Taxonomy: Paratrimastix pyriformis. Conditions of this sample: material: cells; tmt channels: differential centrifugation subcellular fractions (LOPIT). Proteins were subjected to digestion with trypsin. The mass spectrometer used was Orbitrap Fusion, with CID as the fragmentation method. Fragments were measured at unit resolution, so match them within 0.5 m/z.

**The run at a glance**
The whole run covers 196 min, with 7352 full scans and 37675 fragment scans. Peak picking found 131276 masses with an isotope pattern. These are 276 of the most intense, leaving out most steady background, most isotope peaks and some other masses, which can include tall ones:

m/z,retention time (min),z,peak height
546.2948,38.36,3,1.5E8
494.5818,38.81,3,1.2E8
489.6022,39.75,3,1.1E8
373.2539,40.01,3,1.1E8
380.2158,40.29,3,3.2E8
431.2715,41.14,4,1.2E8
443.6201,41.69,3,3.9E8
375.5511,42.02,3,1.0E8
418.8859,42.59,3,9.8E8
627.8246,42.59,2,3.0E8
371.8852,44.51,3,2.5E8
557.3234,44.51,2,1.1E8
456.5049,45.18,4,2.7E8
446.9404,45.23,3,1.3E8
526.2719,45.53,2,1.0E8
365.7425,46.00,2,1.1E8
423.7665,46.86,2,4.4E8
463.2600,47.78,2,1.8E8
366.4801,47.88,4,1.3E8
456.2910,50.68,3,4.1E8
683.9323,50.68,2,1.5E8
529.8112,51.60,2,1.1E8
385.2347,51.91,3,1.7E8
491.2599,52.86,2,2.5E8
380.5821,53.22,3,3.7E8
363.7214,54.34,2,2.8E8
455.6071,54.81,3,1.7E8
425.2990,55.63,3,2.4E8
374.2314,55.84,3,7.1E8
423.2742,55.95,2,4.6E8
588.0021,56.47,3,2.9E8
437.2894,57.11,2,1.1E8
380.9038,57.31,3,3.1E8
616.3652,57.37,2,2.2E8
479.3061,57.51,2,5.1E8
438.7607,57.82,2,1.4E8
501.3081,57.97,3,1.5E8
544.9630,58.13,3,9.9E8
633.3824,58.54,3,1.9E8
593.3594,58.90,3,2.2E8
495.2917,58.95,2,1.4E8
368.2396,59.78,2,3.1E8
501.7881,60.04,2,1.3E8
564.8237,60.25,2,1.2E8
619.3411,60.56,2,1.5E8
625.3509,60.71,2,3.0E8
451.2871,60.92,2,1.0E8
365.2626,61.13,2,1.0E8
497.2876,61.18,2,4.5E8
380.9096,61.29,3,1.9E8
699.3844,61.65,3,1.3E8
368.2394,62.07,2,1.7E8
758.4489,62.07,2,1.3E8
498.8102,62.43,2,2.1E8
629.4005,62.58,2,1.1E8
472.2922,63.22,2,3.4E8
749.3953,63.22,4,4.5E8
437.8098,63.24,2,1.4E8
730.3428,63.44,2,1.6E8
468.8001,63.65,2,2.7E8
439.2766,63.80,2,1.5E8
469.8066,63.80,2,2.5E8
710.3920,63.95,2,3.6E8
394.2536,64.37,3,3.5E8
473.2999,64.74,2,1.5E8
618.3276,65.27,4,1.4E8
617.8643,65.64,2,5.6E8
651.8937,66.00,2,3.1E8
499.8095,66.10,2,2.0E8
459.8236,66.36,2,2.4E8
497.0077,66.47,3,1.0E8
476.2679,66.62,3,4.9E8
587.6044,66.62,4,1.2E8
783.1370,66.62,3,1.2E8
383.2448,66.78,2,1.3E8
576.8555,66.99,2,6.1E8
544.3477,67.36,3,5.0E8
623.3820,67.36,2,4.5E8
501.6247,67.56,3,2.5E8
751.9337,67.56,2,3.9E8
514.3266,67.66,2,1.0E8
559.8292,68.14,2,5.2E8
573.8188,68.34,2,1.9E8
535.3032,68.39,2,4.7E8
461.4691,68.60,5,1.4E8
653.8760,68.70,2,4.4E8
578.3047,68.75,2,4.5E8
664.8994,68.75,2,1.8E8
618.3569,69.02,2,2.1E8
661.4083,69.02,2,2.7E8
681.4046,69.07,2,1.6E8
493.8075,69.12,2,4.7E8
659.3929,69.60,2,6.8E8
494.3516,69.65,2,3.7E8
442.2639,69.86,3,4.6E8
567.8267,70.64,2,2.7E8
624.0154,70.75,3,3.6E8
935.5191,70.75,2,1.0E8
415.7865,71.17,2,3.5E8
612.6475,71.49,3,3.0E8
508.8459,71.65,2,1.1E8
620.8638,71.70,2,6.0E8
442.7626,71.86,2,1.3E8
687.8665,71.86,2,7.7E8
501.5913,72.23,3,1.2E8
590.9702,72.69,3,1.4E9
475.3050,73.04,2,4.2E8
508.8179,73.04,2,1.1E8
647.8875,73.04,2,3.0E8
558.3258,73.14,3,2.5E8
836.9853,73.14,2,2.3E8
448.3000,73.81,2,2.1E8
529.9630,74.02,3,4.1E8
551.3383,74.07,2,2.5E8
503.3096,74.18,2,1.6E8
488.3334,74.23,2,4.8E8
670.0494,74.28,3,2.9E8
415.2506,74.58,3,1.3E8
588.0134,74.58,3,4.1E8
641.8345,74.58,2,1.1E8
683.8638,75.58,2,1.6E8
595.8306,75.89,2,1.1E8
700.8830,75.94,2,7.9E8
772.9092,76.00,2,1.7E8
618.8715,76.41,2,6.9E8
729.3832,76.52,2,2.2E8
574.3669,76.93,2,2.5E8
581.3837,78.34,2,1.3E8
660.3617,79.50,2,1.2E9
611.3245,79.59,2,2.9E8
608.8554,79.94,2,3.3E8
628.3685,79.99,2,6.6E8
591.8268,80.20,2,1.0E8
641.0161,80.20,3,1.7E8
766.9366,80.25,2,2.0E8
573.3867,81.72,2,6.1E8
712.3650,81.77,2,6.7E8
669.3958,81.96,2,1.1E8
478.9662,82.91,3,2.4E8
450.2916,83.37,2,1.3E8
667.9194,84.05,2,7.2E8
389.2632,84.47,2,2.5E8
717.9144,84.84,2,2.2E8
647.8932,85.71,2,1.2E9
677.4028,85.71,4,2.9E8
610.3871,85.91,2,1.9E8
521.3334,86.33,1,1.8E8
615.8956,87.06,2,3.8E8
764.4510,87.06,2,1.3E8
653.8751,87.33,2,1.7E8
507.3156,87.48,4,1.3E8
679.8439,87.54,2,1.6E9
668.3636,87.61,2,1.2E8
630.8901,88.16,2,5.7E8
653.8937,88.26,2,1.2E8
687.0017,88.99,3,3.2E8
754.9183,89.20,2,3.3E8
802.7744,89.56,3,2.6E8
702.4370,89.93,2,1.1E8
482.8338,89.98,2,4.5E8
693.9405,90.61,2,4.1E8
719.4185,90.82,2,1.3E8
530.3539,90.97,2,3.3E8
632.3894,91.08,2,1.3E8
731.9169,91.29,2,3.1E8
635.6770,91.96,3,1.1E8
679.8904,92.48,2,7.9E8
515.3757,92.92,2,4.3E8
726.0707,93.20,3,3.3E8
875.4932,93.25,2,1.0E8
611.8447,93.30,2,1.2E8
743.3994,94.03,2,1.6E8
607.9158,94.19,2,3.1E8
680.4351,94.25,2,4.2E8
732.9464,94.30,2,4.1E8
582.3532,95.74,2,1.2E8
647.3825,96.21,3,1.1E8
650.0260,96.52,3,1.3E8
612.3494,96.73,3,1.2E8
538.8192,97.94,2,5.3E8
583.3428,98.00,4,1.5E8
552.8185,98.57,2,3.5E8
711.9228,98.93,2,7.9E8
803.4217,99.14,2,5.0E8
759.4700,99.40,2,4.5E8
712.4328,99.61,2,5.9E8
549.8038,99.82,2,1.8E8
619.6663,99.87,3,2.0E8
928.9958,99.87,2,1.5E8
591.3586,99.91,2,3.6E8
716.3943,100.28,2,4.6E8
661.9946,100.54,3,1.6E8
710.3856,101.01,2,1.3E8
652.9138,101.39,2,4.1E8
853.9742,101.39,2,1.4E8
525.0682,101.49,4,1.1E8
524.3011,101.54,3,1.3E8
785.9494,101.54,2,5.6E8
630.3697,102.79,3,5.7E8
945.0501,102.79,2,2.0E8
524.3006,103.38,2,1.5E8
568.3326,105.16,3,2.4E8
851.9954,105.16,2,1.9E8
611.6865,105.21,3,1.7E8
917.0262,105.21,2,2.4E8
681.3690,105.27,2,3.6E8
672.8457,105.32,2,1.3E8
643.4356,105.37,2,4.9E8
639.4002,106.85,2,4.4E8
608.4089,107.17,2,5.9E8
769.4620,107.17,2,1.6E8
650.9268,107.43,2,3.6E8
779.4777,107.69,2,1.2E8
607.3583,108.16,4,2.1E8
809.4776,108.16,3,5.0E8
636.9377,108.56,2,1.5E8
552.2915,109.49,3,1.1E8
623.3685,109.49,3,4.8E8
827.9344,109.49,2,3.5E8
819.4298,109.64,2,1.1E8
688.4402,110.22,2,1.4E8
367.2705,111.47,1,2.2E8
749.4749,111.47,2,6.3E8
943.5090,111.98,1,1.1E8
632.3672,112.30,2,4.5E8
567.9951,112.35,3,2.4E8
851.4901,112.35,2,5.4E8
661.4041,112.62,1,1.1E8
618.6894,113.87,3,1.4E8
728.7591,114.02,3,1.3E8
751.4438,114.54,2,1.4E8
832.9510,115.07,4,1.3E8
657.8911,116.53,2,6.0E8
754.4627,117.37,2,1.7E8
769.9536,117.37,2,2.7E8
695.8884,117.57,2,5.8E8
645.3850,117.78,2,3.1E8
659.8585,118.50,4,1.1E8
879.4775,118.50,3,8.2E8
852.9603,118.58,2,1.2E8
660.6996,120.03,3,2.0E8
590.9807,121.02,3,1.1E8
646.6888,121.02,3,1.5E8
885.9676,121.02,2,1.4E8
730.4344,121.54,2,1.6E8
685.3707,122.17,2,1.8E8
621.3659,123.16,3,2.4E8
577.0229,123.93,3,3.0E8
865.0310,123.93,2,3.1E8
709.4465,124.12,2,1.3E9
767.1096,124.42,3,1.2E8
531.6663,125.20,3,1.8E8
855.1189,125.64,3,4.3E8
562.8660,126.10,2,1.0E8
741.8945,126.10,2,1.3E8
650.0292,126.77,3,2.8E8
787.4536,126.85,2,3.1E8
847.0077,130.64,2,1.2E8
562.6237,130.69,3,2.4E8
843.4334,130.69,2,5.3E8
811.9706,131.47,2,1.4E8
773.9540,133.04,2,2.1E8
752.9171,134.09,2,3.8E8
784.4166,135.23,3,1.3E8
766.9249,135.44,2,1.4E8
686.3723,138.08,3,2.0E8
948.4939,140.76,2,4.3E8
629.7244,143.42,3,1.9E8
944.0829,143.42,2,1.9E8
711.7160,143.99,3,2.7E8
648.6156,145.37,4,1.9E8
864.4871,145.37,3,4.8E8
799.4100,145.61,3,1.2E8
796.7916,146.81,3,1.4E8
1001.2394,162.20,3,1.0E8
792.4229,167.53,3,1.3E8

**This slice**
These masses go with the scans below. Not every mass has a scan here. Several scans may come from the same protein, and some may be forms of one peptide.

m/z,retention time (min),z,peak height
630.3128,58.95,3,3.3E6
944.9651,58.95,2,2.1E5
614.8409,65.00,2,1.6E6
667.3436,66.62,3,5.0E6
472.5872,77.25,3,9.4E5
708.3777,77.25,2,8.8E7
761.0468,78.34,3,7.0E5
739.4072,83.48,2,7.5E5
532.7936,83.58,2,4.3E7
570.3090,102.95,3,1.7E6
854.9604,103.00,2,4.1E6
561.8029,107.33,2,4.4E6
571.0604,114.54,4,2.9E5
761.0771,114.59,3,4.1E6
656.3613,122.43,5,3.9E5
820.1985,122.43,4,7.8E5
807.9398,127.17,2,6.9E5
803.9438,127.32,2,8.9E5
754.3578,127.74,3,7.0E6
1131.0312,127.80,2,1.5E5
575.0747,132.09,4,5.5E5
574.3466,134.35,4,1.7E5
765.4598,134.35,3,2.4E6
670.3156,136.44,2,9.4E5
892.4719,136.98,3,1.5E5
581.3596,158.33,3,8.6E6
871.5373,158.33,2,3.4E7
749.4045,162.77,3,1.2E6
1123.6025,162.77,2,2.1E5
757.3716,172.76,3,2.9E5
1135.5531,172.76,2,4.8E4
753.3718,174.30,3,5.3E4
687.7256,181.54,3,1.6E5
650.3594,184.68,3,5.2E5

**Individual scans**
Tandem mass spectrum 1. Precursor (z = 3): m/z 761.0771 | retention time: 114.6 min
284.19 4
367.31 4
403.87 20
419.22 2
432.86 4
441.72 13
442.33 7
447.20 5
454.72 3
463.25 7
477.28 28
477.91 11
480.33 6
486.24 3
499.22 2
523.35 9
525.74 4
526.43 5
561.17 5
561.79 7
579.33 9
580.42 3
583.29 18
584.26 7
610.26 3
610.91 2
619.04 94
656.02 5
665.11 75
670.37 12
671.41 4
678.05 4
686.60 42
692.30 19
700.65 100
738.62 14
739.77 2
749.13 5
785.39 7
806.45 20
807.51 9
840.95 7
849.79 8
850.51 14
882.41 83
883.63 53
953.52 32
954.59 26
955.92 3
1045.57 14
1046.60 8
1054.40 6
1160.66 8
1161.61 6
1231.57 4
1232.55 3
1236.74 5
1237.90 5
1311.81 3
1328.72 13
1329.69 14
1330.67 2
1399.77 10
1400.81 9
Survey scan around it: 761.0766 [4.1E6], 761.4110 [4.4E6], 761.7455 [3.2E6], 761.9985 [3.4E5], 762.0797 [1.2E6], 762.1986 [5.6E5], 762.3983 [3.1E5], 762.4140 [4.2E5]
Peaks accounted for: 486.24 (y4), 583.29 (y5 +P), 670.37 (y6 +S), 785.39 (y7 +D), 882.41 (y8 +P), 441.72 (y8++), 1045.57 (y9 +Y), 523.35 (y9++), 1160.66 (y10 +D), 1231.57 (y11 +A), 1328.72 (y12 +P), 665.11 (y12++), 738.62 (y13++ +F), 367.31 (b1 +(+229.16)-H), 480.33 (b2 +I), 579.33 (b3 +V), 403.87 (b5++ +LN), 953.52 (b6 +F), 477.28 (b6++), 525.74 (b7++ +P), 1236.74 (b9 +AD), 619.04 (b9++), 1399.77 (b10 +Y), 700.65 (b10++), 840.95 (b13-H2O++), 692.30 (b4 or b10-NH3++), 806.45 (b5 or b12++), 580.42 (b3 M+1), 584.26 (y5 M+1), 671.41 (y6 M+1), 1046.60 (y9 M+1), 1161.61 (y10 M+1), 1232.55 (y11 M+1), 1237.90 (b9 M+1), 1400.81 (b10 M+1)
Candidates, best first:
* (+229.16)-HIVLNFPADYPDSPPTLR | 99%
From: Ubiquitinconjugating enzyme subfamily protein (PAPYR_6789, A0ABQ8UK41)

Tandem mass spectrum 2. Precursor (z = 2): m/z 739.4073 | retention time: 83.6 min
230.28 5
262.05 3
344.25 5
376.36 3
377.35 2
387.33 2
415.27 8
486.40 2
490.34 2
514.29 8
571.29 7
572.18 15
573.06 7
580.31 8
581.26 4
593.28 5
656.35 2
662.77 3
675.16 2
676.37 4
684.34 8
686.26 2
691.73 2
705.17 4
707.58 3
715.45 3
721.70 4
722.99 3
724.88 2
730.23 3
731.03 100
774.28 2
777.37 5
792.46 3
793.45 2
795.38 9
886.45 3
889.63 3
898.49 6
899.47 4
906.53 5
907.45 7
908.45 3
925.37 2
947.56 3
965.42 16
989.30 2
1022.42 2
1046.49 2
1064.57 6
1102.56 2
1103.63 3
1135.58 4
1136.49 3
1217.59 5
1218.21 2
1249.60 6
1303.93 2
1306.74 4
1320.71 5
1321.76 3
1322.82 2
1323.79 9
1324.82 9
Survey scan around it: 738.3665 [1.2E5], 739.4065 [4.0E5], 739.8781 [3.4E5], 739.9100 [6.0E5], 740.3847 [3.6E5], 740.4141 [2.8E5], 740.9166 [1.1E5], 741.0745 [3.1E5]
Peaks accounted for: 376.36 (y1 +K(+229.16)), 580.31 (y3 +FG), 792.46 (y5 +PD), 906.53 (y6 +N), 1135.58 (y8 +ND), 572.18 (b3 +(+229.16)-LND), 686.26 (b4 +N), 898.49 (b6 +PD), 1102.56 (b8 +FG), 415.27 (y2-H2O), 573.06 (b3 M+1), 581.26 (y3 M+1), 899.47 (b6 M+1), 1136.49 (y8 M+1)
Candidates, best first:
* (+229.16)-LNDNPDFGK(+229.16) | 95%
From: Ubiquitinconjugating enzyme subfamily protein (PAPYR_6789, A0ABQ8UK41)

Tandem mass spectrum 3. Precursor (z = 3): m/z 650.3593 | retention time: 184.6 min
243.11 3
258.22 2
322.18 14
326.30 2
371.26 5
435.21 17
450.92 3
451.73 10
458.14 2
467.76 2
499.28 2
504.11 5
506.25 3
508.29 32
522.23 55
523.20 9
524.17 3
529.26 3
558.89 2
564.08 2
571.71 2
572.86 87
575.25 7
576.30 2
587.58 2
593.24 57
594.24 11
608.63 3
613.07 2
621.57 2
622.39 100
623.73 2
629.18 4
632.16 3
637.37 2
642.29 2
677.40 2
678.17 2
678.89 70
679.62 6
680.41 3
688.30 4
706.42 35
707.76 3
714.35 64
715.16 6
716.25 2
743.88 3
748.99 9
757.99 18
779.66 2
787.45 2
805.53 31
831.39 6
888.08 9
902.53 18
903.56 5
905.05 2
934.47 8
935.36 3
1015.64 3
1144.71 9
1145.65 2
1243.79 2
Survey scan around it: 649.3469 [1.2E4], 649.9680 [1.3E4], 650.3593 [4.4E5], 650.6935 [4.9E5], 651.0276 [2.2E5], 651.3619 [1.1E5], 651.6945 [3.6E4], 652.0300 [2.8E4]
Peaks accounted for: 322.18 (y2 +M(+15.99)R), 435.21 (y3 +L), 522.23 (y4 +S), 593.24 (y5 +A), 706.42 (y6 +L), 805.53 (y7 +V), 934.47 (y8 +E), 506.25 (b2 +(+229.16)-FE), 831.39 (b5 +PLD), 902.53 (b6 +A), 451.73 (b6++), 1015.64 (b7 +L), 508.29 (b7++), 1144.71 (b8 +E), 572.86 (b8++), 1243.79 (b9 +V), 622.39 (b9++), 678.89 (b10++ +L), 714.35 (b11++ +A), 757.99 (b12++ +S), 888.08 (b14++ +LM(+15.99)), 499.28 (b7-H2O++), 748.99 (b12-H2O++), 523.20 (y4 M+1), 594.24 (y5 M+1), 903.56 (b6 M+1), 935.36 (y8 M+1), 1145.65 (b8 M+1)
Candidates, best first:
* (+229.16)-FEPLDALEVLASLM(+15.99)R | 99%
From: Ubiquitinconjugating enzyme subfamily protein (PAPYR_6789, A0ABQ8UK41)

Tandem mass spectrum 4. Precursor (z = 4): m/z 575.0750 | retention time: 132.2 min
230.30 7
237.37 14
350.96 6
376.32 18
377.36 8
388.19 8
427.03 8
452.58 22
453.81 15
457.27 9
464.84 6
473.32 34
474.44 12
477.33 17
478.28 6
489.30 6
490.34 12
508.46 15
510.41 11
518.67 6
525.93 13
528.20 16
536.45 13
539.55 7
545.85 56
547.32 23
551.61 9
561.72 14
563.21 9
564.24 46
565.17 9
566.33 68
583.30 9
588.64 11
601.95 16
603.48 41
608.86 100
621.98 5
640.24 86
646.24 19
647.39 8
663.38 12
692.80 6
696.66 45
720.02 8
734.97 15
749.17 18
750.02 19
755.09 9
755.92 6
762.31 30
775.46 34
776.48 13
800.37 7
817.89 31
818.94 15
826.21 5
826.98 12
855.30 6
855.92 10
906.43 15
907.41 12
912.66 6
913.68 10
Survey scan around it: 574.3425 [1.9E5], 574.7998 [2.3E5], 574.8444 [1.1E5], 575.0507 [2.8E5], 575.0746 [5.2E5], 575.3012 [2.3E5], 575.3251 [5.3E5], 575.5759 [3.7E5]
Peaks accounted for: 376.32 (y1 +K(+229.16)), 477.33 (y2 +T), 564.24 (y3 +S), 663.38 (y4 +V), 800.37 (y5 +H), 913.68 (y6 +I), 457.27 (y6++), 525.93 (y7++ +H), 583.30 (y8++ +D), 640.24 (y9++ +L), 696.66 (y10++ +L), 762.31 (y11++ +M), 551.61 (y12+++ +E), 547.32 (b3 +(+229.16)-SMV), 775.46 (b5 +VE), 906.43 (b6 +M), 692.80 (b10++), 817.89 (b12++ +IH), 545.85 (b12+++), 478.28 (y2 M+1), 565.17 (y3 M+1), 776.48 (b5 M+1)
Candidates, best first:
* (+229.16)-SMVVEMLLDHIHVSTK(+229.16) | 99%
From: Ubiquitinconjugating enzyme subfamily protein (PAPYR_6789, A0ABQ8UK41)

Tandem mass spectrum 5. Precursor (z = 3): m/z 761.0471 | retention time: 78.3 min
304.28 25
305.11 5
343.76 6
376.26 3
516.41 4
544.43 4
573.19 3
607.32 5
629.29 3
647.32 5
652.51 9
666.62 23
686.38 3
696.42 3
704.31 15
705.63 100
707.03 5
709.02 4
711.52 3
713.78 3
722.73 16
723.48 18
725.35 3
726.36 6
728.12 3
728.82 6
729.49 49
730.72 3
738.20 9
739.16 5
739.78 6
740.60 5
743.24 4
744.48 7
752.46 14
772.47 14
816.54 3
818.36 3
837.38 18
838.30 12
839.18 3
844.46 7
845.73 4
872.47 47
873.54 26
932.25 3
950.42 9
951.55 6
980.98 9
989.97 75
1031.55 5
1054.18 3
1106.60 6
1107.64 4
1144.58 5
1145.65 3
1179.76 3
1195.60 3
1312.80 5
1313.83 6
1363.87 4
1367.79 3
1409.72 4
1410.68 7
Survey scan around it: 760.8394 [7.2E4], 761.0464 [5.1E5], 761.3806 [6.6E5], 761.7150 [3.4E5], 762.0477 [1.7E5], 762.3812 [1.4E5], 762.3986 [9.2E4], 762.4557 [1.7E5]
Peaks accounted for: 607.32 (y5), 738.20 (y6 +M), 837.38 (y7 +V), 950.42 (y8 +L), 1144.58 (y10 +GH), 1409.72 (y13 +PPA), 705.63 (y13++), 647.32 (b4), 704.31 (b5 +G), 872.47 (b7 +PA), 666.62 (b12++), 722.73 (b13++ +L), 772.47 (b14++ +V), 989.97 (b18++), 1054.18 (b19++ +E), 629.29 (b4-H2O), 686.38 (b5-H2O), 844.46 (a7), 304.28 (y2 or y5++), 980.98 (b18-NH3++ or b18-H2O++), 739.16 (y6 M+1), 838.30 (y7 M+1), 873.54 (b7 M+1), 1145.65 (y10 M+1)
Candidates, best first:
* (+229.16)-ANMTGPAPPAGHLVMTSDER | 99%
From: Ubiquitinconjugating enzyme subfamily protein (PAPYR_6789, A0ABQ8UK41)

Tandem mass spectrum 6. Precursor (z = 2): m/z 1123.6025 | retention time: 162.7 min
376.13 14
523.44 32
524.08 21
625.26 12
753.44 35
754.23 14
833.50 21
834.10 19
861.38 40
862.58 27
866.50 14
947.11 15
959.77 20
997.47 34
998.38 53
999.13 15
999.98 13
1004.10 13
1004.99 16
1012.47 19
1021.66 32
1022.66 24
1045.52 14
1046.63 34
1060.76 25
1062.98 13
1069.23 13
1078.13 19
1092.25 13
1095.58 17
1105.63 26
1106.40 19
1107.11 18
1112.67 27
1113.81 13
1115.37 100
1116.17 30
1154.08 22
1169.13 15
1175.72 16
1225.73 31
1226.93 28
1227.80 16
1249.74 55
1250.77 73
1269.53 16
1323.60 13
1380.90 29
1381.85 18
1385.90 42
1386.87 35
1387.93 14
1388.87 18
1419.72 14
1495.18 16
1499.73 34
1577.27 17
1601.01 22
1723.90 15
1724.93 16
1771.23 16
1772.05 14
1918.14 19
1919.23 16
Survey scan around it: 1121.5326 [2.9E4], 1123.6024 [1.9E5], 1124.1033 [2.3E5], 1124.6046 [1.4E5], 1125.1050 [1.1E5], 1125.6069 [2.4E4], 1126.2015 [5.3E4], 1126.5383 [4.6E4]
Peaks accounted for: 376.13 (y1 +K(+229.16)), 523.44 (y2 +F), 753.44 (y4 +TE), 866.50 (y5 +L), 997.47 (y6 +M), 1112.67 (y7 +D), 1225.73 (y8 +L), 1385.90 (y9 +C(+57.02)), 1918.14 (y14), 959.77 (y14++), 861.38 (b6), 1021.66 (b7 +C(+57.02)), 1249.74 (b9 +LD), 1380.90 (b10 +M), 1723.90 (b13 +LTE), 1095.58 (y7-NH3), 833.50 (a6), 1022.66 (b7 M+1), 1113.81 (y7 M+1), 1381.85 (b10 M+1), 1386.87 (y9 M+1), 1724.93 (b13 M+1), 1919.23 (y14 M+1)
Candidates, best first:
* (+229.16)-VFGNTLC(+57.02)LDMLTEFK(+229.16) | 99%
From: Ubiquitinconjugating enzyme subfamily protein (PAPYR_6789, A0ABQ8UK41)

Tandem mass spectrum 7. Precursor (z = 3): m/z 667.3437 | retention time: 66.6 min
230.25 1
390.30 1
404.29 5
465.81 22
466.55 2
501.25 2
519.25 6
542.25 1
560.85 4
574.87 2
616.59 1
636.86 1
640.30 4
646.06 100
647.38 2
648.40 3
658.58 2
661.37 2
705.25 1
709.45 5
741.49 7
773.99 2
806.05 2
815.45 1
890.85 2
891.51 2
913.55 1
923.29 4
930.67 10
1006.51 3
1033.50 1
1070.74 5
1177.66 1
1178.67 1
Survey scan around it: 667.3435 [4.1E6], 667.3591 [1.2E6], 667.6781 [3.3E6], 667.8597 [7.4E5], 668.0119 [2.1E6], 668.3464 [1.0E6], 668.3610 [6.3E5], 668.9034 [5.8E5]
Peaks accounted for: 519.25 (y4), 1070.74 (y9), 930.67 (b4), 465.81 (b4++), 574.87 (b6++ +AF), 648.40 (b7++ +M(+15.99)), 741.49 (b9++ +AD), 806.05 (b10++ +E), 661.37 (parent-H2O+++)
Candidates, best first:
* (+229.16)-EK(+229.16)VDAFM(+15.99)ADETNR | 99%
From: Ubiquitinconjugating enzyme subfamily protein (PAPYR_6789, A0ABQ8UK41)

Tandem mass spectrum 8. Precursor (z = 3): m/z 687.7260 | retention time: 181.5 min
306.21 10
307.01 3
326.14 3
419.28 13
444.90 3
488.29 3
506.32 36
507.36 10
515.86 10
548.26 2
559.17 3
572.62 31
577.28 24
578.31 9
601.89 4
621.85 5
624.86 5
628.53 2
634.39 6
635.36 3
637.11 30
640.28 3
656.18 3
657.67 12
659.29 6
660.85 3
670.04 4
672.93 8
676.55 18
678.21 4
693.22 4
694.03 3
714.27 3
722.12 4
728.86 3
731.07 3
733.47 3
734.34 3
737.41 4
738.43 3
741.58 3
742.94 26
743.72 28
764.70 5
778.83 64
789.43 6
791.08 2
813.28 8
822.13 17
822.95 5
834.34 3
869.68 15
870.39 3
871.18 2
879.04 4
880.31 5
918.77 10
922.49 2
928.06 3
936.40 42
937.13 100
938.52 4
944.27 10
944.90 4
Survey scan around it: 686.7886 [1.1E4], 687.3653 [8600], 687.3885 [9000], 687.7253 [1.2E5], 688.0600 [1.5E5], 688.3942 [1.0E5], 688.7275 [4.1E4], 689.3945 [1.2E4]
Peaks accounted for: 306.21 (y2 +MR), 419.28 (y3 +L), 506.32 (y4 +S), 577.28 (y5 +A), 789.43 (y7 +VL), 634.39 (b3 +K(+229.16)FE), 515.86 (b7++), 572.62 (b8++ +L), 637.11 (b9++ +E), 742.94 (b11++ +VL), 822.13 (b13++ +AS), 944.27 (b15++ +LM), 869.68 (b14-H2O++), 778.83 (b12++ or y14++), 507.36 (y4 M+1), 578.31 (y5 M+1), 635.36 (b3 M+1)
Candidates, best first:
* K(+229.16)FEPLDALEVLASLMR | 90%
From: Ubiquitinconjugating enzyme subfamily protein (PAPYR_6789, A0ABQ8UK41)

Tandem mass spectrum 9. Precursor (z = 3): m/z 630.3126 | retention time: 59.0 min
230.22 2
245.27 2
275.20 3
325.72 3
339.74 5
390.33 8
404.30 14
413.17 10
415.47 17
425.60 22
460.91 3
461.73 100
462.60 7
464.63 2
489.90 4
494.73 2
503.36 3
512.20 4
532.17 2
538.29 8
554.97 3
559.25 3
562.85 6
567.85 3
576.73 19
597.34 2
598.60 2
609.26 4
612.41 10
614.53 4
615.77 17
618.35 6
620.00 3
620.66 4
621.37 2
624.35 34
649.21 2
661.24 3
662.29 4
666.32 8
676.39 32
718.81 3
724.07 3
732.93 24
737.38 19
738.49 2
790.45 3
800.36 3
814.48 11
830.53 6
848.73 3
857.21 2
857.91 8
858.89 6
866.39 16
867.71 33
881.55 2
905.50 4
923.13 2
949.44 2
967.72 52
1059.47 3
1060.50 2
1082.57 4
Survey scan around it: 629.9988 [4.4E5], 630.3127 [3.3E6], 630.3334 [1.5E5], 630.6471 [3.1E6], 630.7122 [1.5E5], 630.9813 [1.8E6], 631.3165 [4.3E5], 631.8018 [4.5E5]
Peaks accounted for: 538.29 (y4), 666.32 (y5 +Q), 737.38 (y6 +A), 866.39 (y7 +E), 1082.57 (y9 +DT), 275.20 (b2++ +(+229.16)-YR), 339.74 (b3++ +E), 404.30 (b4++ +E), 461.73 (b5++ +D), 512.20 (b6++ +T), 576.73 (b7++ +E), 612.41 (b8++ +A), 676.39 (b9++ +Q), 732.93 (b10++ +L), 814.48 (b11++ +Y), 857.91 (b12++ +S), 790.45 (b4-NH3), 905.50 (b5-NH3), 624.35 (parent-H2O+++), 738.49 (y6 M+1)
Candidates, best first:
* (+229.16)-YREEDTEAQLYSR | 99%
From: Ubiquitinconjugating enzyme subfamily protein (PAPYR_6789, A0ABQ8UK41)

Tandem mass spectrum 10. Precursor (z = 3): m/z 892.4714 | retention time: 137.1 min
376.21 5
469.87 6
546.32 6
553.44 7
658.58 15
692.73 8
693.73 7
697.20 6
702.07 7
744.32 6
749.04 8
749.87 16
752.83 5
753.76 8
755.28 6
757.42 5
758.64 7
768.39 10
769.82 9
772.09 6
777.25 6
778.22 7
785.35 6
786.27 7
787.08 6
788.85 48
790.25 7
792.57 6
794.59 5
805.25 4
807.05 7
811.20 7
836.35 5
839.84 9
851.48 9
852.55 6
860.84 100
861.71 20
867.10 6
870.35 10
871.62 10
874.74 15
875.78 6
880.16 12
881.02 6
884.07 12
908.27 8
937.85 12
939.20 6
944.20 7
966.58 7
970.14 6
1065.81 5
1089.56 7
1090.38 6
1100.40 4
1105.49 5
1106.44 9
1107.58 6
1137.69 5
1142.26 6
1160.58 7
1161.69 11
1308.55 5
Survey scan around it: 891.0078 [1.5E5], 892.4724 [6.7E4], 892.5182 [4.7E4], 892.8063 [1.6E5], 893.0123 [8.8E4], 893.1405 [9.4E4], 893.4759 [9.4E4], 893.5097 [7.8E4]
Peaks accounted for: 546.32 (y4), 1089.56 (y9), 1160.58 (y10 +A), 786.27 (y14++), 870.35 (y16++ +PA), 937.85 (b7), 658.58 (b11++), 702.07 (b12++ +S), 758.64 (b13++ +L), 851.48 (b15++ +AD), 908.27 (b16++ +L), 1065.81 (b19++ +ADE), 749.87 (b13-H2O++), 1090.38 (y9 M+1)
Candidates, best first:
* (+229.16)-LALSHDAPAPLSLADLADEQGWR | 99%
From: Ubiquitinconjugating enzyme subfamily protein (PAPYR_6789, A0ABQ8UK41)

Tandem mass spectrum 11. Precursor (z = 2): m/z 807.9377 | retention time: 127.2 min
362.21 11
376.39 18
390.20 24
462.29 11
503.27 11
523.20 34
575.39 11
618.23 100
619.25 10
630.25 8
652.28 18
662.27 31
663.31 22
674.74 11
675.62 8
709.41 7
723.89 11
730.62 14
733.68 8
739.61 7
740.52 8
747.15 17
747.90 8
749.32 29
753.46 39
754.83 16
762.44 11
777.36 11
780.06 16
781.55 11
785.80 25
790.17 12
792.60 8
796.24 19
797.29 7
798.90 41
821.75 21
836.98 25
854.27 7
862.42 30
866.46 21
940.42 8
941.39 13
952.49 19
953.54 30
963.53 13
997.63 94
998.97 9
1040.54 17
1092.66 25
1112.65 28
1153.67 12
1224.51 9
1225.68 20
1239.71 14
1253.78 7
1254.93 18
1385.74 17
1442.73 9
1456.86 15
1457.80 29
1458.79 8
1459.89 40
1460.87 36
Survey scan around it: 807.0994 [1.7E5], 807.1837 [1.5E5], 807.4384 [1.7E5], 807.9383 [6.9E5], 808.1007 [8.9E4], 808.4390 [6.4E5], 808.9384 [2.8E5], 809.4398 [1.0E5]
Compared with scan 6, this peptide measures about 631.33 Da lighter. The peaks in common include scan 6's y1, y2, y4, y5, y6, y7 and y8. Moved by the same mass: scan 6's b7 to 390.20 (b1 here), b9 to 618.23 (b3 here), b10 to 749.32 (b4 here), b13 to 1092.66 (b7 here).
Peaks accounted for: 376.39 (y1 +K(+229.16)), 523.20 (y2 +F), 652.28 (y3 +E), 753.46 (y4 +T), 866.46 (y5 +L), 997.63 (y6 +M), 1112.65 (y7 +D), 1225.68 (y8 +L), 390.20 (b1 +(+229.16)-C(+57.02)), 503.27 (b2 +L), 618.23 (b3 +D), 749.32 (b4 +M), 862.42 (b5 +L), 963.53 (b6 +T), 1092.66 (b7 +E), 1239.71 (b8 +F), 362.21 (a1), 798.90 (parent-H2O++), 619.25 (b3 M+1)
Candidates, best first:
* (+229.16)-C(+57.02)LDMLTEFK(+229.16) | 99%
From: Ubiquitinconjugating enzyme subfamily protein (PAPYR_6789, A0ABQ8UK41)

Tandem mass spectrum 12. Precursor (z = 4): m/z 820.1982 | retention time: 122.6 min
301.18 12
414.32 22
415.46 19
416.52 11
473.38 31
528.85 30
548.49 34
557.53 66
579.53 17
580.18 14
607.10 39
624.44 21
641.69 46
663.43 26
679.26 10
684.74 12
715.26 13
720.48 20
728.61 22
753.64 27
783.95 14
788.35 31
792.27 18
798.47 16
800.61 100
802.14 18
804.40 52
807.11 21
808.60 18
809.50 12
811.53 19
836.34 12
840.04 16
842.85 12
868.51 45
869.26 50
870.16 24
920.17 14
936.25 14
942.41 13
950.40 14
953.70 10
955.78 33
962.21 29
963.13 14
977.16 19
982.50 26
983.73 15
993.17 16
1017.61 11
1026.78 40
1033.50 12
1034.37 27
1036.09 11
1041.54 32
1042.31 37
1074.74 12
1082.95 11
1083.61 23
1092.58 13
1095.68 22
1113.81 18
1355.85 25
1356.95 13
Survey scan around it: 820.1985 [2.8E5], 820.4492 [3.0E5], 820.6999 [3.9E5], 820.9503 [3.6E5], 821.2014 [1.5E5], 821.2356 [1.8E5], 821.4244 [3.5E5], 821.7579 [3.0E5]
Peaks accounted for: 473.38 (y2 +PK(+229.16)), 528.85 (y5++ +PEK(+229.16)), 1113.81 (y6 +G), 557.53 (y6++), 607.10 (y7++ +V), 663.43 (y8++ +L), 720.48 (y9++ +N), 800.61 (y10++ +C(+57.02)), 869.26 (y11++ +H), 962.21 (y12++ +W), 641.69 (y12+++), 1026.78 (y13++ +E), 1092.58 (y14++ +M), 728.61 (y14+++), 804.40 (y16+++ +NL), 955.78 (y20+++), 301.18 (b1 +(+229.16)-A), 414.32 (b2 +L), 624.44 (b4 +PL), 753.64 (b5 +E), 868.51 (b6 +D), 982.50 (b7 +N), 1095.68 (b8 +L), 548.49 (b8++), 1355.85 (b10 +ME), 840.04 (b12++ +WH), 920.17 (b13++ +C(+57.02)), 977.16 (b14++ +N), 1033.50 (b15++ +L), 1017.61 (y13-H2O++), 1356.95 (b10 M+1)
Candidates, best first:
* (+229.16)-ALPLEDNLMEWHC(+57.02)NLVGPEK(+229.16)PK(+229.16) | 99%
From: Ubiquitinconjugating enzyme subfamily protein (PAPYR_6789, A0ABQ8UK41)

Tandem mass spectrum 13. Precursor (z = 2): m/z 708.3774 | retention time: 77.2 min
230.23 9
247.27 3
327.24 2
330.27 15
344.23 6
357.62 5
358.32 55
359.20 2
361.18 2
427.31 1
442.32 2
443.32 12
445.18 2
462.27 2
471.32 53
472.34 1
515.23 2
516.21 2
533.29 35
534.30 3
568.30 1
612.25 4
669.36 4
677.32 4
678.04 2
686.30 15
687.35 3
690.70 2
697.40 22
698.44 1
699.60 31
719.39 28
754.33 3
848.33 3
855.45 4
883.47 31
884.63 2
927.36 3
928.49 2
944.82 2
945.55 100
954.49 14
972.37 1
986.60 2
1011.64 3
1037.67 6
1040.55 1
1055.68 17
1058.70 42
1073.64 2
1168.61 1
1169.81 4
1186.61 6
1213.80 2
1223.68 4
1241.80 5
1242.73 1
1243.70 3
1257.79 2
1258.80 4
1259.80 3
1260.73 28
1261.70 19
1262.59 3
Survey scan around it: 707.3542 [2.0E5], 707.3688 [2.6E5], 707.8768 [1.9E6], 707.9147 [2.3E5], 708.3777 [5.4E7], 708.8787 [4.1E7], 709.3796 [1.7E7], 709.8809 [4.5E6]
Peaks accounted for: 361.18 (y2 +WR), 462.27 (y3 +T), 533.29 (y4 +A), 719.39 (y6 +GE), 848.33 (y7 +E), 945.55 (y8 +P), 1058.70 (y9 +L), 358.32 (b1 +(+229.16)-Q), 471.32 (b2 +L), 697.40 (b4 +PE), 754.33 (b5 +G), 883.47 (b6 +E), 954.49 (b7 +A), 1055.68 (b8 +T), 1241.80 (b9 +W), 344.23 (y2-NH3), 445.18 (y3-NH3), 927.36 (y8-H2O), 1037.67 (b8-H2O), 1223.68 (b9-H2O), 330.27 (a1), 443.32 (a2), 669.36 (a4), 855.45 (a6), 699.60 (parent-H2O++), 359.20 (b1 M+1), 472.34 (b2 M+1), 534.30 (y4 M+1), 698.44 (b4 M+1), 884.63 (b6 M+1), 1242.73 (b9 M+1)
Candidates, best first:
* (+229.16)-QLPEGEATWR | 99%
From: Ubiquitinconjugating enzyme subfamily protein (PAPYR_6789, A0ABQ8UK41)

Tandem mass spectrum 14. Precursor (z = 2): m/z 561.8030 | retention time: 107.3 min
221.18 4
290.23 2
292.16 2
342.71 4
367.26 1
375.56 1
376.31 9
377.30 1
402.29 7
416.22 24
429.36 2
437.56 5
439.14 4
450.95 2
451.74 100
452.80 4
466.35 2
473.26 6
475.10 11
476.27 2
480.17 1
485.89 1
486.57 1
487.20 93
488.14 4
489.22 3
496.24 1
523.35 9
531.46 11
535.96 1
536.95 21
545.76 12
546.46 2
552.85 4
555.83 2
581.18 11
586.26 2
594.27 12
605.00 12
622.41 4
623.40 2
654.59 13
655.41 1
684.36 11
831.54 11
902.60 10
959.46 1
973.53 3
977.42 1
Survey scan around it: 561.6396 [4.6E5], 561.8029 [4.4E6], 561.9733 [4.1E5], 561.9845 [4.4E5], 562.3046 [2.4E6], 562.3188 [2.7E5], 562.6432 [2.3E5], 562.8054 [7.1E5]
Peaks accounted for: 221.18 (y2 +AM), 292.16 (y3 +A), 439.14 (y4 +F), 586.26 (y5 +F), 466.35 (b2 +(+229.16)-HV), 684.36 (b4 +AF), 831.54 (b5 +F), 416.22 (b5++), 902.60 (b6 +A), 451.74 (b6++), 973.53 (b7 +A), 487.20 (b7++), 552.85 (parent-H2O++)
Candidates, best first:
* (+229.16)-HVAFFAAM | 99%
From: Ubiquitinconjugating enzyme subfamily protein (PAPYR_6789, A0ABQ8UK41)

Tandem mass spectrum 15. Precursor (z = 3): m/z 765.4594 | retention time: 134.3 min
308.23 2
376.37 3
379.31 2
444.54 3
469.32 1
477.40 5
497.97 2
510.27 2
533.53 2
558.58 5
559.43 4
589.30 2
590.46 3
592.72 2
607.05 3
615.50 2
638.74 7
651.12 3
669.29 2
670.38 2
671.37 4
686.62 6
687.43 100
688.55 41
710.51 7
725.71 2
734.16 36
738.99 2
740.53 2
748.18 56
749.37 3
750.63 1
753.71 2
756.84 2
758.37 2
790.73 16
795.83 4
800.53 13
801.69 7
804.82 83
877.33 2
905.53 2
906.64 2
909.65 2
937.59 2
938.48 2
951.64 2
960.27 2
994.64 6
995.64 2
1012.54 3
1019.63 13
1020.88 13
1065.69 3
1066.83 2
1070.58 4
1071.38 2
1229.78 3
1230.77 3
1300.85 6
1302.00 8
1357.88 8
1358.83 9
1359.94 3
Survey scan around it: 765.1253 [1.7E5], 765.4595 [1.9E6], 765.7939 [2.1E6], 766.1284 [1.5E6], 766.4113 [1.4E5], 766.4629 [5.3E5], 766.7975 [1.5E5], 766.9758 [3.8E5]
Peaks accounted for: 376.37 (y1 +K(+229.16)), 477.40 (y2 +T), 590.46 (y3 +L), 687.43 (y4 +P), 800.53 (y5 +L), 937.59 (y6 +H), 994.64 (y7 +G), 497.97 (y7++), 1065.69 (y8 +A), 638.74 (y10++ +PL), 444.54 (b2 +(+229.16)-TL), 558.58 (b3 +N), 671.37 (b4 +L), 758.37 (b5 +S), 1019.63 (b7 +FN), 1229.78 (b9 +PL), 1300.85 (b10 +A), 651.12 (b10++), 1357.88 (b11 +G), 748.18 (b12++ +H), 804.82 (b13++ +L), 740.53 (b5-H2O), 738.99 (b12-H2O++), 688.55 (y4 M+1), 801.69 (y5 M+1), 938.48 (y6 M+1), 995.64 (y7 M+1), 1066.83 (y8 M+1)
Candidates, best first:
* (+229.16)-TLNLSFNPLAGHLPLTK(+229.16) | 99%
From: Ubiquitinconjugating enzyme subfamily protein (PAPYR_6789, A0ABQ8UK41)

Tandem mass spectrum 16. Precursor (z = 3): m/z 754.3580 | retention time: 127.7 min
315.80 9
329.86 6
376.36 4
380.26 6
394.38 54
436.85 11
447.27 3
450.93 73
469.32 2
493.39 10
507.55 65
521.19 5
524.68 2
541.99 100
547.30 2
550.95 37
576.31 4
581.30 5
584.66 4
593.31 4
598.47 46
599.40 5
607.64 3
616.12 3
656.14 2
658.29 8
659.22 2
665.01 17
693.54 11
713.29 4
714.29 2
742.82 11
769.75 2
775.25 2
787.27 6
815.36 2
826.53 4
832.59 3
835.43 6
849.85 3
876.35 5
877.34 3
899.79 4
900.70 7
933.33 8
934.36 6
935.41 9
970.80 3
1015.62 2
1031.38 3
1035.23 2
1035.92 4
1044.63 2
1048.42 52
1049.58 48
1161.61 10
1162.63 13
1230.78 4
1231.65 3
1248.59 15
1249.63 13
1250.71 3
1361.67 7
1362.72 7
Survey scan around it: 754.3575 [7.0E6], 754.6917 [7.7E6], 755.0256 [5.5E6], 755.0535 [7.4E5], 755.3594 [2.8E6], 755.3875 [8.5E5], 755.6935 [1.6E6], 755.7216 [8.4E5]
Peaks accounted for: 469.32 (y3 +FFR), 598.47 (y4 +E), 713.29 (y5 +D), 876.35 (y6 +Y), 933.33 (y7 +G), 1048.42 (y8 +N(+0.98)), 1161.61 (y9 +I), 1248.59 (y10 +S), 1361.67 (y11 +L), 521.19 (b2 +(+229.16)-MC(+57.02)), 658.29 (b3 +H), 329.86 (b3++), 787.27 (b4 +E), 394.38 (b4++), 450.93 (b5++ +I), 507.55 (b6++ +L), 550.95 (b7++ +S), 607.64 (b8++ +I), 665.01 (b9++ +N(+0.98)), 693.54 (b10++ +G), 832.59 (b12++ +YD), 493.39 (a2), 599.40 (y4 M+1), 659.22 (b3 M+1), 714.29 (y5 M+1), 877.34 (y6 M+1), 934.36 (y7 M+1), 1249.63 (y10 M+1), 1362.72 (y11 M+1)
Candidates, best first:
* (+229.16)-MC(+57.02)HEILSIN(+0.98)GYDEFFR | 98%
From: Ubiquitinconjugating enzyme subfamily protein (PAPYR_6789, A0ABQ8UK41)

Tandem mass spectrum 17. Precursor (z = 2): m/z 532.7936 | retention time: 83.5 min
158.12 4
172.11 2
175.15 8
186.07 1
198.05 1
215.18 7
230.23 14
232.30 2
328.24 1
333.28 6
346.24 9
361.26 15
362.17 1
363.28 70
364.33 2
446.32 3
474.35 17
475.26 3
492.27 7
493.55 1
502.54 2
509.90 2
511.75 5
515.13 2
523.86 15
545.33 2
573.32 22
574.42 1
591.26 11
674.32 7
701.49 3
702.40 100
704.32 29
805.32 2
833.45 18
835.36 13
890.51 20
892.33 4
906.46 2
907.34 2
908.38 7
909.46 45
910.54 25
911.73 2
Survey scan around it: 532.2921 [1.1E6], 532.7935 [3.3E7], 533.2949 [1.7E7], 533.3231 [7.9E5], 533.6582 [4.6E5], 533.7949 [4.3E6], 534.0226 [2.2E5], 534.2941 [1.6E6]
Peaks accounted for: 175.15 (y1 +R), 363.28 (y3 +MG), 492.27 (y4 +E), 591.26 (y5 +V), 704.32 (y6 +L), 361.26 (b1 +(+229.16)-M), 474.35 (b2 +L), 702.40 (b4 +VE), 833.45 (b5 +M), 890.51 (b6 +G), 158.12 (y1-NH3), 215.18 (y2-NH3), 346.24 (y3-NH3), 333.28 (a1), 446.32 (a2), 573.32 (b3 or y5-H2O), 523.86 (parent-H2O++), 362.17 (b1 M+1), 364.33 (y3 M+1)
Candidates, best first:
* (+229.16)-MLVEMGR | 99%
From: Ubiquitinconjugating enzyme subfamily protein (PAPYR_6789, A0ABQ8UK41)

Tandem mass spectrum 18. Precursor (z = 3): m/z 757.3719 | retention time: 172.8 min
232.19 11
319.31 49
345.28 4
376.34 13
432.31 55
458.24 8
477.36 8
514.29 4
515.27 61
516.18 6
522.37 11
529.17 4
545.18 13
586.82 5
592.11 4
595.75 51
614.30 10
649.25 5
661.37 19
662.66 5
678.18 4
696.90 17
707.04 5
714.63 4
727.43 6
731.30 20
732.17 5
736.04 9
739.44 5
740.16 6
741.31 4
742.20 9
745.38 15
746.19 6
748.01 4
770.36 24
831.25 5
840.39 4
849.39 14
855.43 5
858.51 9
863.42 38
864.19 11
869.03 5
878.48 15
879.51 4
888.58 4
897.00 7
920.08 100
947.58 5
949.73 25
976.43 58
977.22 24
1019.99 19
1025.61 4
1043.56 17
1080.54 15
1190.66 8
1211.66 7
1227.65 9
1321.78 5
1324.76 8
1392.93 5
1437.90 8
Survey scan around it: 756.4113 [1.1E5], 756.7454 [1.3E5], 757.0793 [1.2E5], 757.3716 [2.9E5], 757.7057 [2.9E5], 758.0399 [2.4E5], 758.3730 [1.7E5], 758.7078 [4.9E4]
Peaks accounted for: 232.19 (y2 +GR), 319.31 (y3 +S), 432.31 (y4 +I), 878.48 (y7 +M(+15.99)WL), 1080.54 (y9 +MA), 1227.65 (y10 +F), 614.30 (y10++), 707.04 (y12++ +GQ), 345.28 (b1 +(+229.16)-D), 515.27 (b3 +AV), 727.43 (b5 +PD), 858.51 (b6 +M), 1043.56 (b8 +GQ), 522.37 (b8++), 1190.66 (b9 +F), 595.75 (b9++), 1321.78 (b10 +M), 661.37 (b10++), 696.90 (b11++ +A), 770.36 (b12++ +M(+15.99)), 863.42 (b13++ +W), 920.08 (b14++ +L), 976.43 (b15++ +I), 1019.99 (b16++ +S), 840.39 (b6-H2O), 1025.61 (b8-H2O), 586.82 (b9-H2O++), 516.18 (b3 M+1), 879.51 (y7 M+1)
Candidates, best first:
* (+229.16)-DAVPDMGQFMAM(+15.99)WLISGR | 99%
From: Ubiquitinconjugating enzyme subfamily protein (PAPYR_6789, A0ABQ8UK41)

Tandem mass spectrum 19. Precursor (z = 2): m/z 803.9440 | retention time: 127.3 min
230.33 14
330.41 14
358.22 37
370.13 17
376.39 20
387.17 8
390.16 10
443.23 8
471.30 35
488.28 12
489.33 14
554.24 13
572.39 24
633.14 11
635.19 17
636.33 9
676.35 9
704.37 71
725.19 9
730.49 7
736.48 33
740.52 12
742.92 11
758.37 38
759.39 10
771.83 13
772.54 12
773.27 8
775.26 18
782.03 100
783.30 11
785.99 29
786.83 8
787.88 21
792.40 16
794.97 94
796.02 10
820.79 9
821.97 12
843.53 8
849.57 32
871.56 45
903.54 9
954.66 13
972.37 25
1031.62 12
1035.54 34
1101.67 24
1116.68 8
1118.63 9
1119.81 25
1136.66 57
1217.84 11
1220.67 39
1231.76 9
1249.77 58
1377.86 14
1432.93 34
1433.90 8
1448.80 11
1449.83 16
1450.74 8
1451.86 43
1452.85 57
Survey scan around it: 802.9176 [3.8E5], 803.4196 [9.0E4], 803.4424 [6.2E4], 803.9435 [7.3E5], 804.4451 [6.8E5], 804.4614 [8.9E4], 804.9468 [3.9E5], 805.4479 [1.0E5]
Peaks accounted for: 387.17 (y3 +PDR), 488.28 (y4 +T), 635.19 (y5 +F), 736.48 (y6 +T), 849.57 (y7 +I), 1035.54 (y8 +W), 1136.66 (y9 +T), 1249.77 (y10 +L), 358.22 (b1 +(+229.16)-Q), 471.30 (b2 +L), 572.39 (b3 +T), 758.37 (b4 +W), 871.56 (b5 +I), 972.37 (b6 +T), 1119.81 (b7 +F), 1220.67 (b8 +T), 1432.93 (b10 +PD), 370.13 (y3-NH3), 1118.63 (y9-H2O), 1231.76 (y10-H2O), 554.24 (b3-H2O), 740.52 (b4-H2O), 954.66 (b6-H2O), 1101.67 (b7-H2O), 330.41 (a1), 443.23 (a2), 730.49 (a4), 843.53 (a5), 794.97 (parent-H2O++), 636.33 (y5 M+1), 759.39 (b4 M+1), 1433.90 (b10 M+1)
Candidates, best first:
* (+229.16)-QLTWITFTPDR | 99%
From: Ubiquitinconjugating enzyme subfamily protein (PAPYR_6789, A0ABQ8UK41)

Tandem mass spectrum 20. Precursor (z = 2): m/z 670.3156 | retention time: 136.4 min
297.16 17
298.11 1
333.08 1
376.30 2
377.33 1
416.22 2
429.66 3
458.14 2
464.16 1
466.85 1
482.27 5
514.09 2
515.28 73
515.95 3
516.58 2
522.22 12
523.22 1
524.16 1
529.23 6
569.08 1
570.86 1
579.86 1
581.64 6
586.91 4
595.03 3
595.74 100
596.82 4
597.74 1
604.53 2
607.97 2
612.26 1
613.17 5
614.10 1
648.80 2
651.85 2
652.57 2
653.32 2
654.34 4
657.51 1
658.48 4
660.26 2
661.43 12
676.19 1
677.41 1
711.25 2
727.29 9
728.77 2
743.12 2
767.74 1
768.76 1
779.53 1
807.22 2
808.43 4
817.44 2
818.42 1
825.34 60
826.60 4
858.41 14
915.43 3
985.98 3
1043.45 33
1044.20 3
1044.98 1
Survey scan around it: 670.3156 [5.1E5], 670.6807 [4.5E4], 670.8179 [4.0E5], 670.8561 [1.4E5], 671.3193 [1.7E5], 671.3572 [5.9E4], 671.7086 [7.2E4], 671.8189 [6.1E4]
Compared with scan 18, this peptide measures about 930.48 Da lighter. The peaks in common include that scan's b3, b5, b6 and b8. Shifted by that mass: that scan's y10 to 297.16 (y2 here).
Peaks accounted for: 297.16 (y2 +FM), 482.27 (y4 +GQ), 613.17 (y5 +M), 825.34 (y7 +PD), 515.28 (b3 +(+229.16)-DAV), 727.29 (b5 +PD), 858.41 (b6 +M), 915.43 (b7 +G), 1043.45 (b8 +Q), 808.43 (y7-NH3), 661.43 (parent-H2O++), 614.10 (y5 M+1)
Candidates, best first:
* (+229.16)-DAVPDMGQFM | 99%
From: Ubiquitinconjugating enzyme subfamily protein (PAPYR_6789, A0ABQ8UK41)

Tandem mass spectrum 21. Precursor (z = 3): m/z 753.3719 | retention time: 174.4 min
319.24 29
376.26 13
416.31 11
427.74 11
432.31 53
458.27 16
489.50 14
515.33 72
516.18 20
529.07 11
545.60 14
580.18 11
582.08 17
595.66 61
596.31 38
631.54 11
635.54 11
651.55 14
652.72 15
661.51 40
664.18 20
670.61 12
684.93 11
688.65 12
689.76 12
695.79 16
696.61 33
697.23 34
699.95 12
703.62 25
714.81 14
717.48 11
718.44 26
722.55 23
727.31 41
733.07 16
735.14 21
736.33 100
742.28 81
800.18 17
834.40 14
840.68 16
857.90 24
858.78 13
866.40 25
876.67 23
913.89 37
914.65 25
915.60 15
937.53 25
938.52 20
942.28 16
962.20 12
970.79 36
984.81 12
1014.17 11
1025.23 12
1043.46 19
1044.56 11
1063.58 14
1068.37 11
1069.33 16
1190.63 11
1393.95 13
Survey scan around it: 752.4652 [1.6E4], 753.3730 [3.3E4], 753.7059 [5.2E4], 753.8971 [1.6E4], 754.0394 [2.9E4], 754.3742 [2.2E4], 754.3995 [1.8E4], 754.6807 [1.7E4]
Relative to scan 18, the neutral mass is about 12.00 Da lighter. Shared peaks include scan 18's b5, b8, b9, b9++, b10++, b11++, y3 and y4. Moved by the same mass, divided by the ion's charge: scan 18's b14++ to 913.89, b15++ to 970.79, b16++ to 1014.17, y7 to 866.40.
Peaks accounted for: 319.24 (y3 +SGR), 432.31 (y4 +I), 866.40 (y7 +MW(+3.99)L), 937.53 (y8 +A), 416.31 (b2 +(+229.16)-DA), 515.33 (b3 +V), 727.31 (b5 +PD), 1043.46 (b8 +MGQ), 1190.63 (b9 +F), 595.66 (b9++), 661.51 (b10++ +M), 697.23 (b11++ +A), 913.89 (b14++ +MW(+3.99)L), 970.79 (b15++ +I), 1014.17 (b16++ +S), 718.44 (y6-NH3), 516.18 (b3 M+1), 1044.56 (b8 M+1)
Candidates, best first:
* (+229.16)-DAVPDMGQFMAMW(+3.99)LISGR | 90%
From: Ubiquitinconjugating enzyme subfamily protein (PAPYR_6789, A0ABQ8UK41)

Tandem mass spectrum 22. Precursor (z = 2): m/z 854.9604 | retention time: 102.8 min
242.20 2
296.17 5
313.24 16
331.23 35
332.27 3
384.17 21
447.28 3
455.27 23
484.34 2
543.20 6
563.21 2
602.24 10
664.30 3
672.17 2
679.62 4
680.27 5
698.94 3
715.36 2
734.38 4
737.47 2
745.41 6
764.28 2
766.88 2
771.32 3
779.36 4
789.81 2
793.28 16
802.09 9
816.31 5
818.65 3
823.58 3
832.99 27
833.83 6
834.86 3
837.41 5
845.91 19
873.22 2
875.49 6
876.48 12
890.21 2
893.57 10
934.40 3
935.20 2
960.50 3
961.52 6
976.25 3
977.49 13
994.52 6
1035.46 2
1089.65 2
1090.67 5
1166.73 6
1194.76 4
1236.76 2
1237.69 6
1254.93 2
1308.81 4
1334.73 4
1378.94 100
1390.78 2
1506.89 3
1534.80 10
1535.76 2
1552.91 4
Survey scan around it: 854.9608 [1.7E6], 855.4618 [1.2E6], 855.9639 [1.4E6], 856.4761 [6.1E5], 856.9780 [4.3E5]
Peaks accounted for: 331.23 (y3 +GVR), 543.20 (y5 +PD), 893.57 (y8 +PPR), 447.28 (y8++), 994.52 (y9 +T), 698.94 (y13++), 734.38 (y14++ +A), 242.20 (b2 +(+42.01)-AQ), 384.17 (b4 +AA), 455.27 (b5 +A), 602.24 (b6 +F), 715.36 (b7 +I), 816.31 (b8 +T), 1166.73 (b11 +PPR), 1378.94 (b13 +PD), 1534.80 (b15 +GV), 779.36 (y7-NH3), 875.49 (y8-H2O), 876.48 (y8-NH3), 977.49 (y9-NH3), 1089.65 (y10-H2O), 1090.67 (y10-NH3), 1236.76 (y11-H2O), 1237.69 (y11-NH3), 1308.81 (y12-NH3), 296.17 (b3-NH3), 1506.89 (a15), 313.24 (b3 or y3-H2O), 845.91 (parent-H2O++), 1535.76 (b15 M+1)
Candidates, best first:
* (+42.01)-AQAAAFITPPRPDGVR | 99%
From: Ubiquitinconjugating enzyme subfamily protein (PAPYR_6789, A0ABQ8UK41)

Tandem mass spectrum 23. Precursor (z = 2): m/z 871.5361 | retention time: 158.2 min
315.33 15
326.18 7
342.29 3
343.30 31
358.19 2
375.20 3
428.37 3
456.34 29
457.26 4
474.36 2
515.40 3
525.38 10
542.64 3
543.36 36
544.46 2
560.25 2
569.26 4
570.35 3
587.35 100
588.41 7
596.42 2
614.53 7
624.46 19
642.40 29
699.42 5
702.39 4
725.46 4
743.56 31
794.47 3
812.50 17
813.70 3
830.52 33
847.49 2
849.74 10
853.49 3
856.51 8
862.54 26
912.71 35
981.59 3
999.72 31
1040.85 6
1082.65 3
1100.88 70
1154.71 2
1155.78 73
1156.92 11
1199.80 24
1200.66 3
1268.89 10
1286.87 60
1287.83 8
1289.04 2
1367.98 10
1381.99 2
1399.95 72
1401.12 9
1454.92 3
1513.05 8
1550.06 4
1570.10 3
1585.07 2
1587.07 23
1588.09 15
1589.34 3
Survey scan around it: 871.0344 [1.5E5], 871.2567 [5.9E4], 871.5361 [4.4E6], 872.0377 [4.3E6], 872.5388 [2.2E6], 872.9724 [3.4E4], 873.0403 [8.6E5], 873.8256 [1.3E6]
Peaks accounted for: 375.20 (y3 +SLR), 474.36 (y4 +V), 587.35 (y5 +L), 702.39 (y6 +D), 912.71 (y8 +PL), 999.72 (y9 +S), 1100.88 (y10 +T), 1199.80 (y11 +V), 1286.87 (y12 +S), 1399.95 (y13 +L), 343.30 (b1 +(+229.16)-I), 543.36 (b3 +LS), 642.40 (b4 +V), 743.56 (b5 +T), 830.52 (b6 +S), 1040.85 (b8 +PL), 1155.78 (b9 +D), 1268.89 (b10 +L), 1367.98 (b11 +V), 1454.92 (b12 +S), 981.59 (y9-H2O), 1082.65 (y10-H2O), 1381.99 (y13-H2O), 525.38 (b3-H2O), 624.46 (b4-H2O), 725.46 (b5-H2O), 812.50 (b6-H2O), 1550.06 (b13-H2O), 315.33 (a1), 428.37 (a2), 515.40 (a3), 614.53 (a4), 456.34 (b2 or y4-H2O), 862.54 (parent-H2O++), 544.46 (b3 M+1), 588.41 (y5 M+1), 1156.92 (b9 M+1), 1200.66 (y11 M+1), 1287.83 (y12 M+1), 1401.12 (y13 M+1)
Candidates, best first:
* (+229.16)-ILSVTSPLDLVSLR | 99%
From: Ubiquitinconjugating enzyme subfamily protein (PAPYR_6789, A0ABQ8UK41)

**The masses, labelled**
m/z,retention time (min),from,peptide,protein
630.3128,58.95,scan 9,(+229.16)-YREEDTEAQLYSR,Ubiquitinconjugating enzyme subfamily protein (A0ABQ8UK41)
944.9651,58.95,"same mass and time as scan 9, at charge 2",(+229.16)-YREEDTEAQLYSR,Ubiquitinconjugating enzyme subfamily protein (A0ABQ8UK41)
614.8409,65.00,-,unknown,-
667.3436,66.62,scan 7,(+229.16)-EK(+229.16)VDAFM(+15.99)ADETNR,Ubiquitinconjugating enzyme subfamily protein (A0ABQ8UK41)
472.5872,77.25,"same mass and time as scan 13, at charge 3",(+229.16)-QLPEGEATWR,Ubiquitinconjugating enzyme subfamily protein (A0ABQ8UK41)
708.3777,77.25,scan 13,(+229.16)-QLPEGEATWR,Ubiquitinconjugating enzyme subfamily protein (A0ABQ8UK41)
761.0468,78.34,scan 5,(+229.16)-ANMTGPAPPAGHLVMTSDER,Ubiquitinconjugating enzyme subfamily protein (A0ABQ8UK41)
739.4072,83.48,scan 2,(+229.16)-LNDNPDFGK(+229.16),Ubiquitinconjugating enzyme subfamily protein (A0ABQ8UK41)
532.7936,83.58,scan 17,(+229.16)-MLVEMGR,Ubiquitinconjugating enzyme subfamily protein (A0ABQ8UK41)
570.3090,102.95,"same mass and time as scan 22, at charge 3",(+42.01)-AQAAAFITPPRPDGVR,Ubiquitinconjugating enzyme subfamily protein (A0ABQ8UK41)
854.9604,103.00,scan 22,(+42.01)-AQAAAFITPPRPDGVR,Ubiquitinconjugating enzyme subfamily protein (A0ABQ8UK41)
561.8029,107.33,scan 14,(+229.16)-HVAFFAAM,Ubiquitinconjugating enzyme subfamily protein (A0ABQ8UK41)
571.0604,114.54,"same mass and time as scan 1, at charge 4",(+229.16)-HIVLNFPADYPDSPPTLR,Ubiquitinconjugating enzyme subfamily protein (A0ABQ8UK41)
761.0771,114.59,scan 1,(+229.16)-HIVLNFPADYPDSPPTLR,Ubiquitinconjugating enzyme subfamily protein (A0ABQ8UK41)
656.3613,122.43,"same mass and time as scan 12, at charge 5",(+229.16)-ALPLEDNLMEWHC(+57.02)NLVGPEK(+229.16)PK(+229.16),Ubiquitinconjugating enzyme subfamily protein (A0ABQ8UK41)
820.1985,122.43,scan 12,(+229.16)-ALPLEDNLMEWHC(+57.02)NLVGPEK(+229.16)PK(+229.16),Ubiquitinconjugating enzyme subfamily protein (A0ABQ8UK41)
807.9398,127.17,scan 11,(+229.16)-C(+57.02)LDMLTEFK(+229.16),Ubiquitinconjugating enzyme subfamily protein (A0ABQ8UK41)
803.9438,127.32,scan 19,(+229.16)-QLTWITFTPDR,Ubiquitinconjugating enzyme subfamily protein (A0ABQ8UK41)
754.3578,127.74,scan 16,(+229.16)-MC(+57.02)HEILSIN(+0.98)GYDEFFR,Ubiquitinconjugating enzyme subfamily protein (A0ABQ8UK41)
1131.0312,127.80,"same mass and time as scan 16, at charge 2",(+229.16)-MC(+57.02)HEILSIN(+0.98)GYDEFFR,Ubiquitinconjugating enzyme subfamily protein (A0ABQ8UK41)
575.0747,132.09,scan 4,(+229.16)-SMVVEMLLDHIHVSTK(+229.16),Ubiquitinconjugating enzyme subfamily protein (A0ABQ8UK41)
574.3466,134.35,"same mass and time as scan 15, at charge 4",(+229.16)-TLNLSFNPLAGHLPLTK(+229.16),Ubiquitinconjugating enzyme subfamily protein (A0ABQ8UK41)
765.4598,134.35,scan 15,(+229.16)-TLNLSFNPLAGHLPLTK(+229.16),Ubiquitinconjugating enzyme subfamily protein (A0ABQ8UK41)
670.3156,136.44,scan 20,(+229.16)-DAVPDMGQFM,Ubiquitinconjugating enzyme subfamily protein (A0ABQ8UK41)
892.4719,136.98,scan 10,(+229.16)-LALSHDAPAPLSLADLADEQGWR,Ubiquitinconjugating enzyme subfamily protein (A0ABQ8UK41)
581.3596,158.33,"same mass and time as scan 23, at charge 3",(+229.16)-ILSVTSPLDLVSLR,Ubiquitinconjugating enzyme subfamily protein (A0ABQ8UK41)
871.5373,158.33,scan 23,(+229.16)-ILSVTSPLDLVSLR,Ubiquitinconjugating enzyme subfamily protein (A0ABQ8UK41)
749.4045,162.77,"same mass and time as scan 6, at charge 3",(+229.16)-VFGNTLC(+57.02)LDMLTEFK(+229.16),Ubiquitinconjugating enzyme subfamily protein (A0ABQ8UK41)
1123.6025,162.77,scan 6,(+229.16)-VFGNTLC(+57.02)LDMLTEFK(+229.16),Ubiquitinconjugating enzyme subfamily protein (A0ABQ8UK41)
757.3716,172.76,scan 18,(+229.16)-DAVPDMGQFMAM(+15.99)WLISGR,Ubiquitinconjugating enzyme subfamily protein (A0ABQ8UK41)
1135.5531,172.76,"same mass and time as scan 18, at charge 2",(+229.16)-DAVPDMGQFMAM(+15.99)WLISGR,Ubiquitinconjugating enzyme subfamily protein (A0ABQ8UK41)
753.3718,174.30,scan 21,(+229.16)-DAVPDMGQFMAMW(+3.99)LISGR,Ubiquitinconjugating enzyme subfamily protein (A0ABQ8UK41)
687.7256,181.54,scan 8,K(+229.16)FEPLDALEVLASLMR,Ubiquitinconjugating enzyme subfamily protein (A0ABQ8UK41)
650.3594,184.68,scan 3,(+229.16)-FEPLDALEVLASLM(+15.99)R,Ubiquitinconjugating enzyme subfamily protein (A0ABQ8UK41)

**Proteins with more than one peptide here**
- Scans 1, 2, 3, 4, 5, 6, 7, 8, 9, 10, 11, 12, 13, 14, 15, 16, 17, 18, 19, 20, 21, 22 and 23: 22 peptides of Ubiquitinconjugating enzyme subfamily protein (PAPYR_6789, A0ABQ8UK41). These scans cover residues 2-17, 41-62, 78-95, 105-119, 145-157, 234-247, 297-328, 339-345, 356-368, 371-388, 447-454, 484-499, 613-635, 661-680, 693-702, 717-725, 739-749 and 828-844 of its 1479 residues.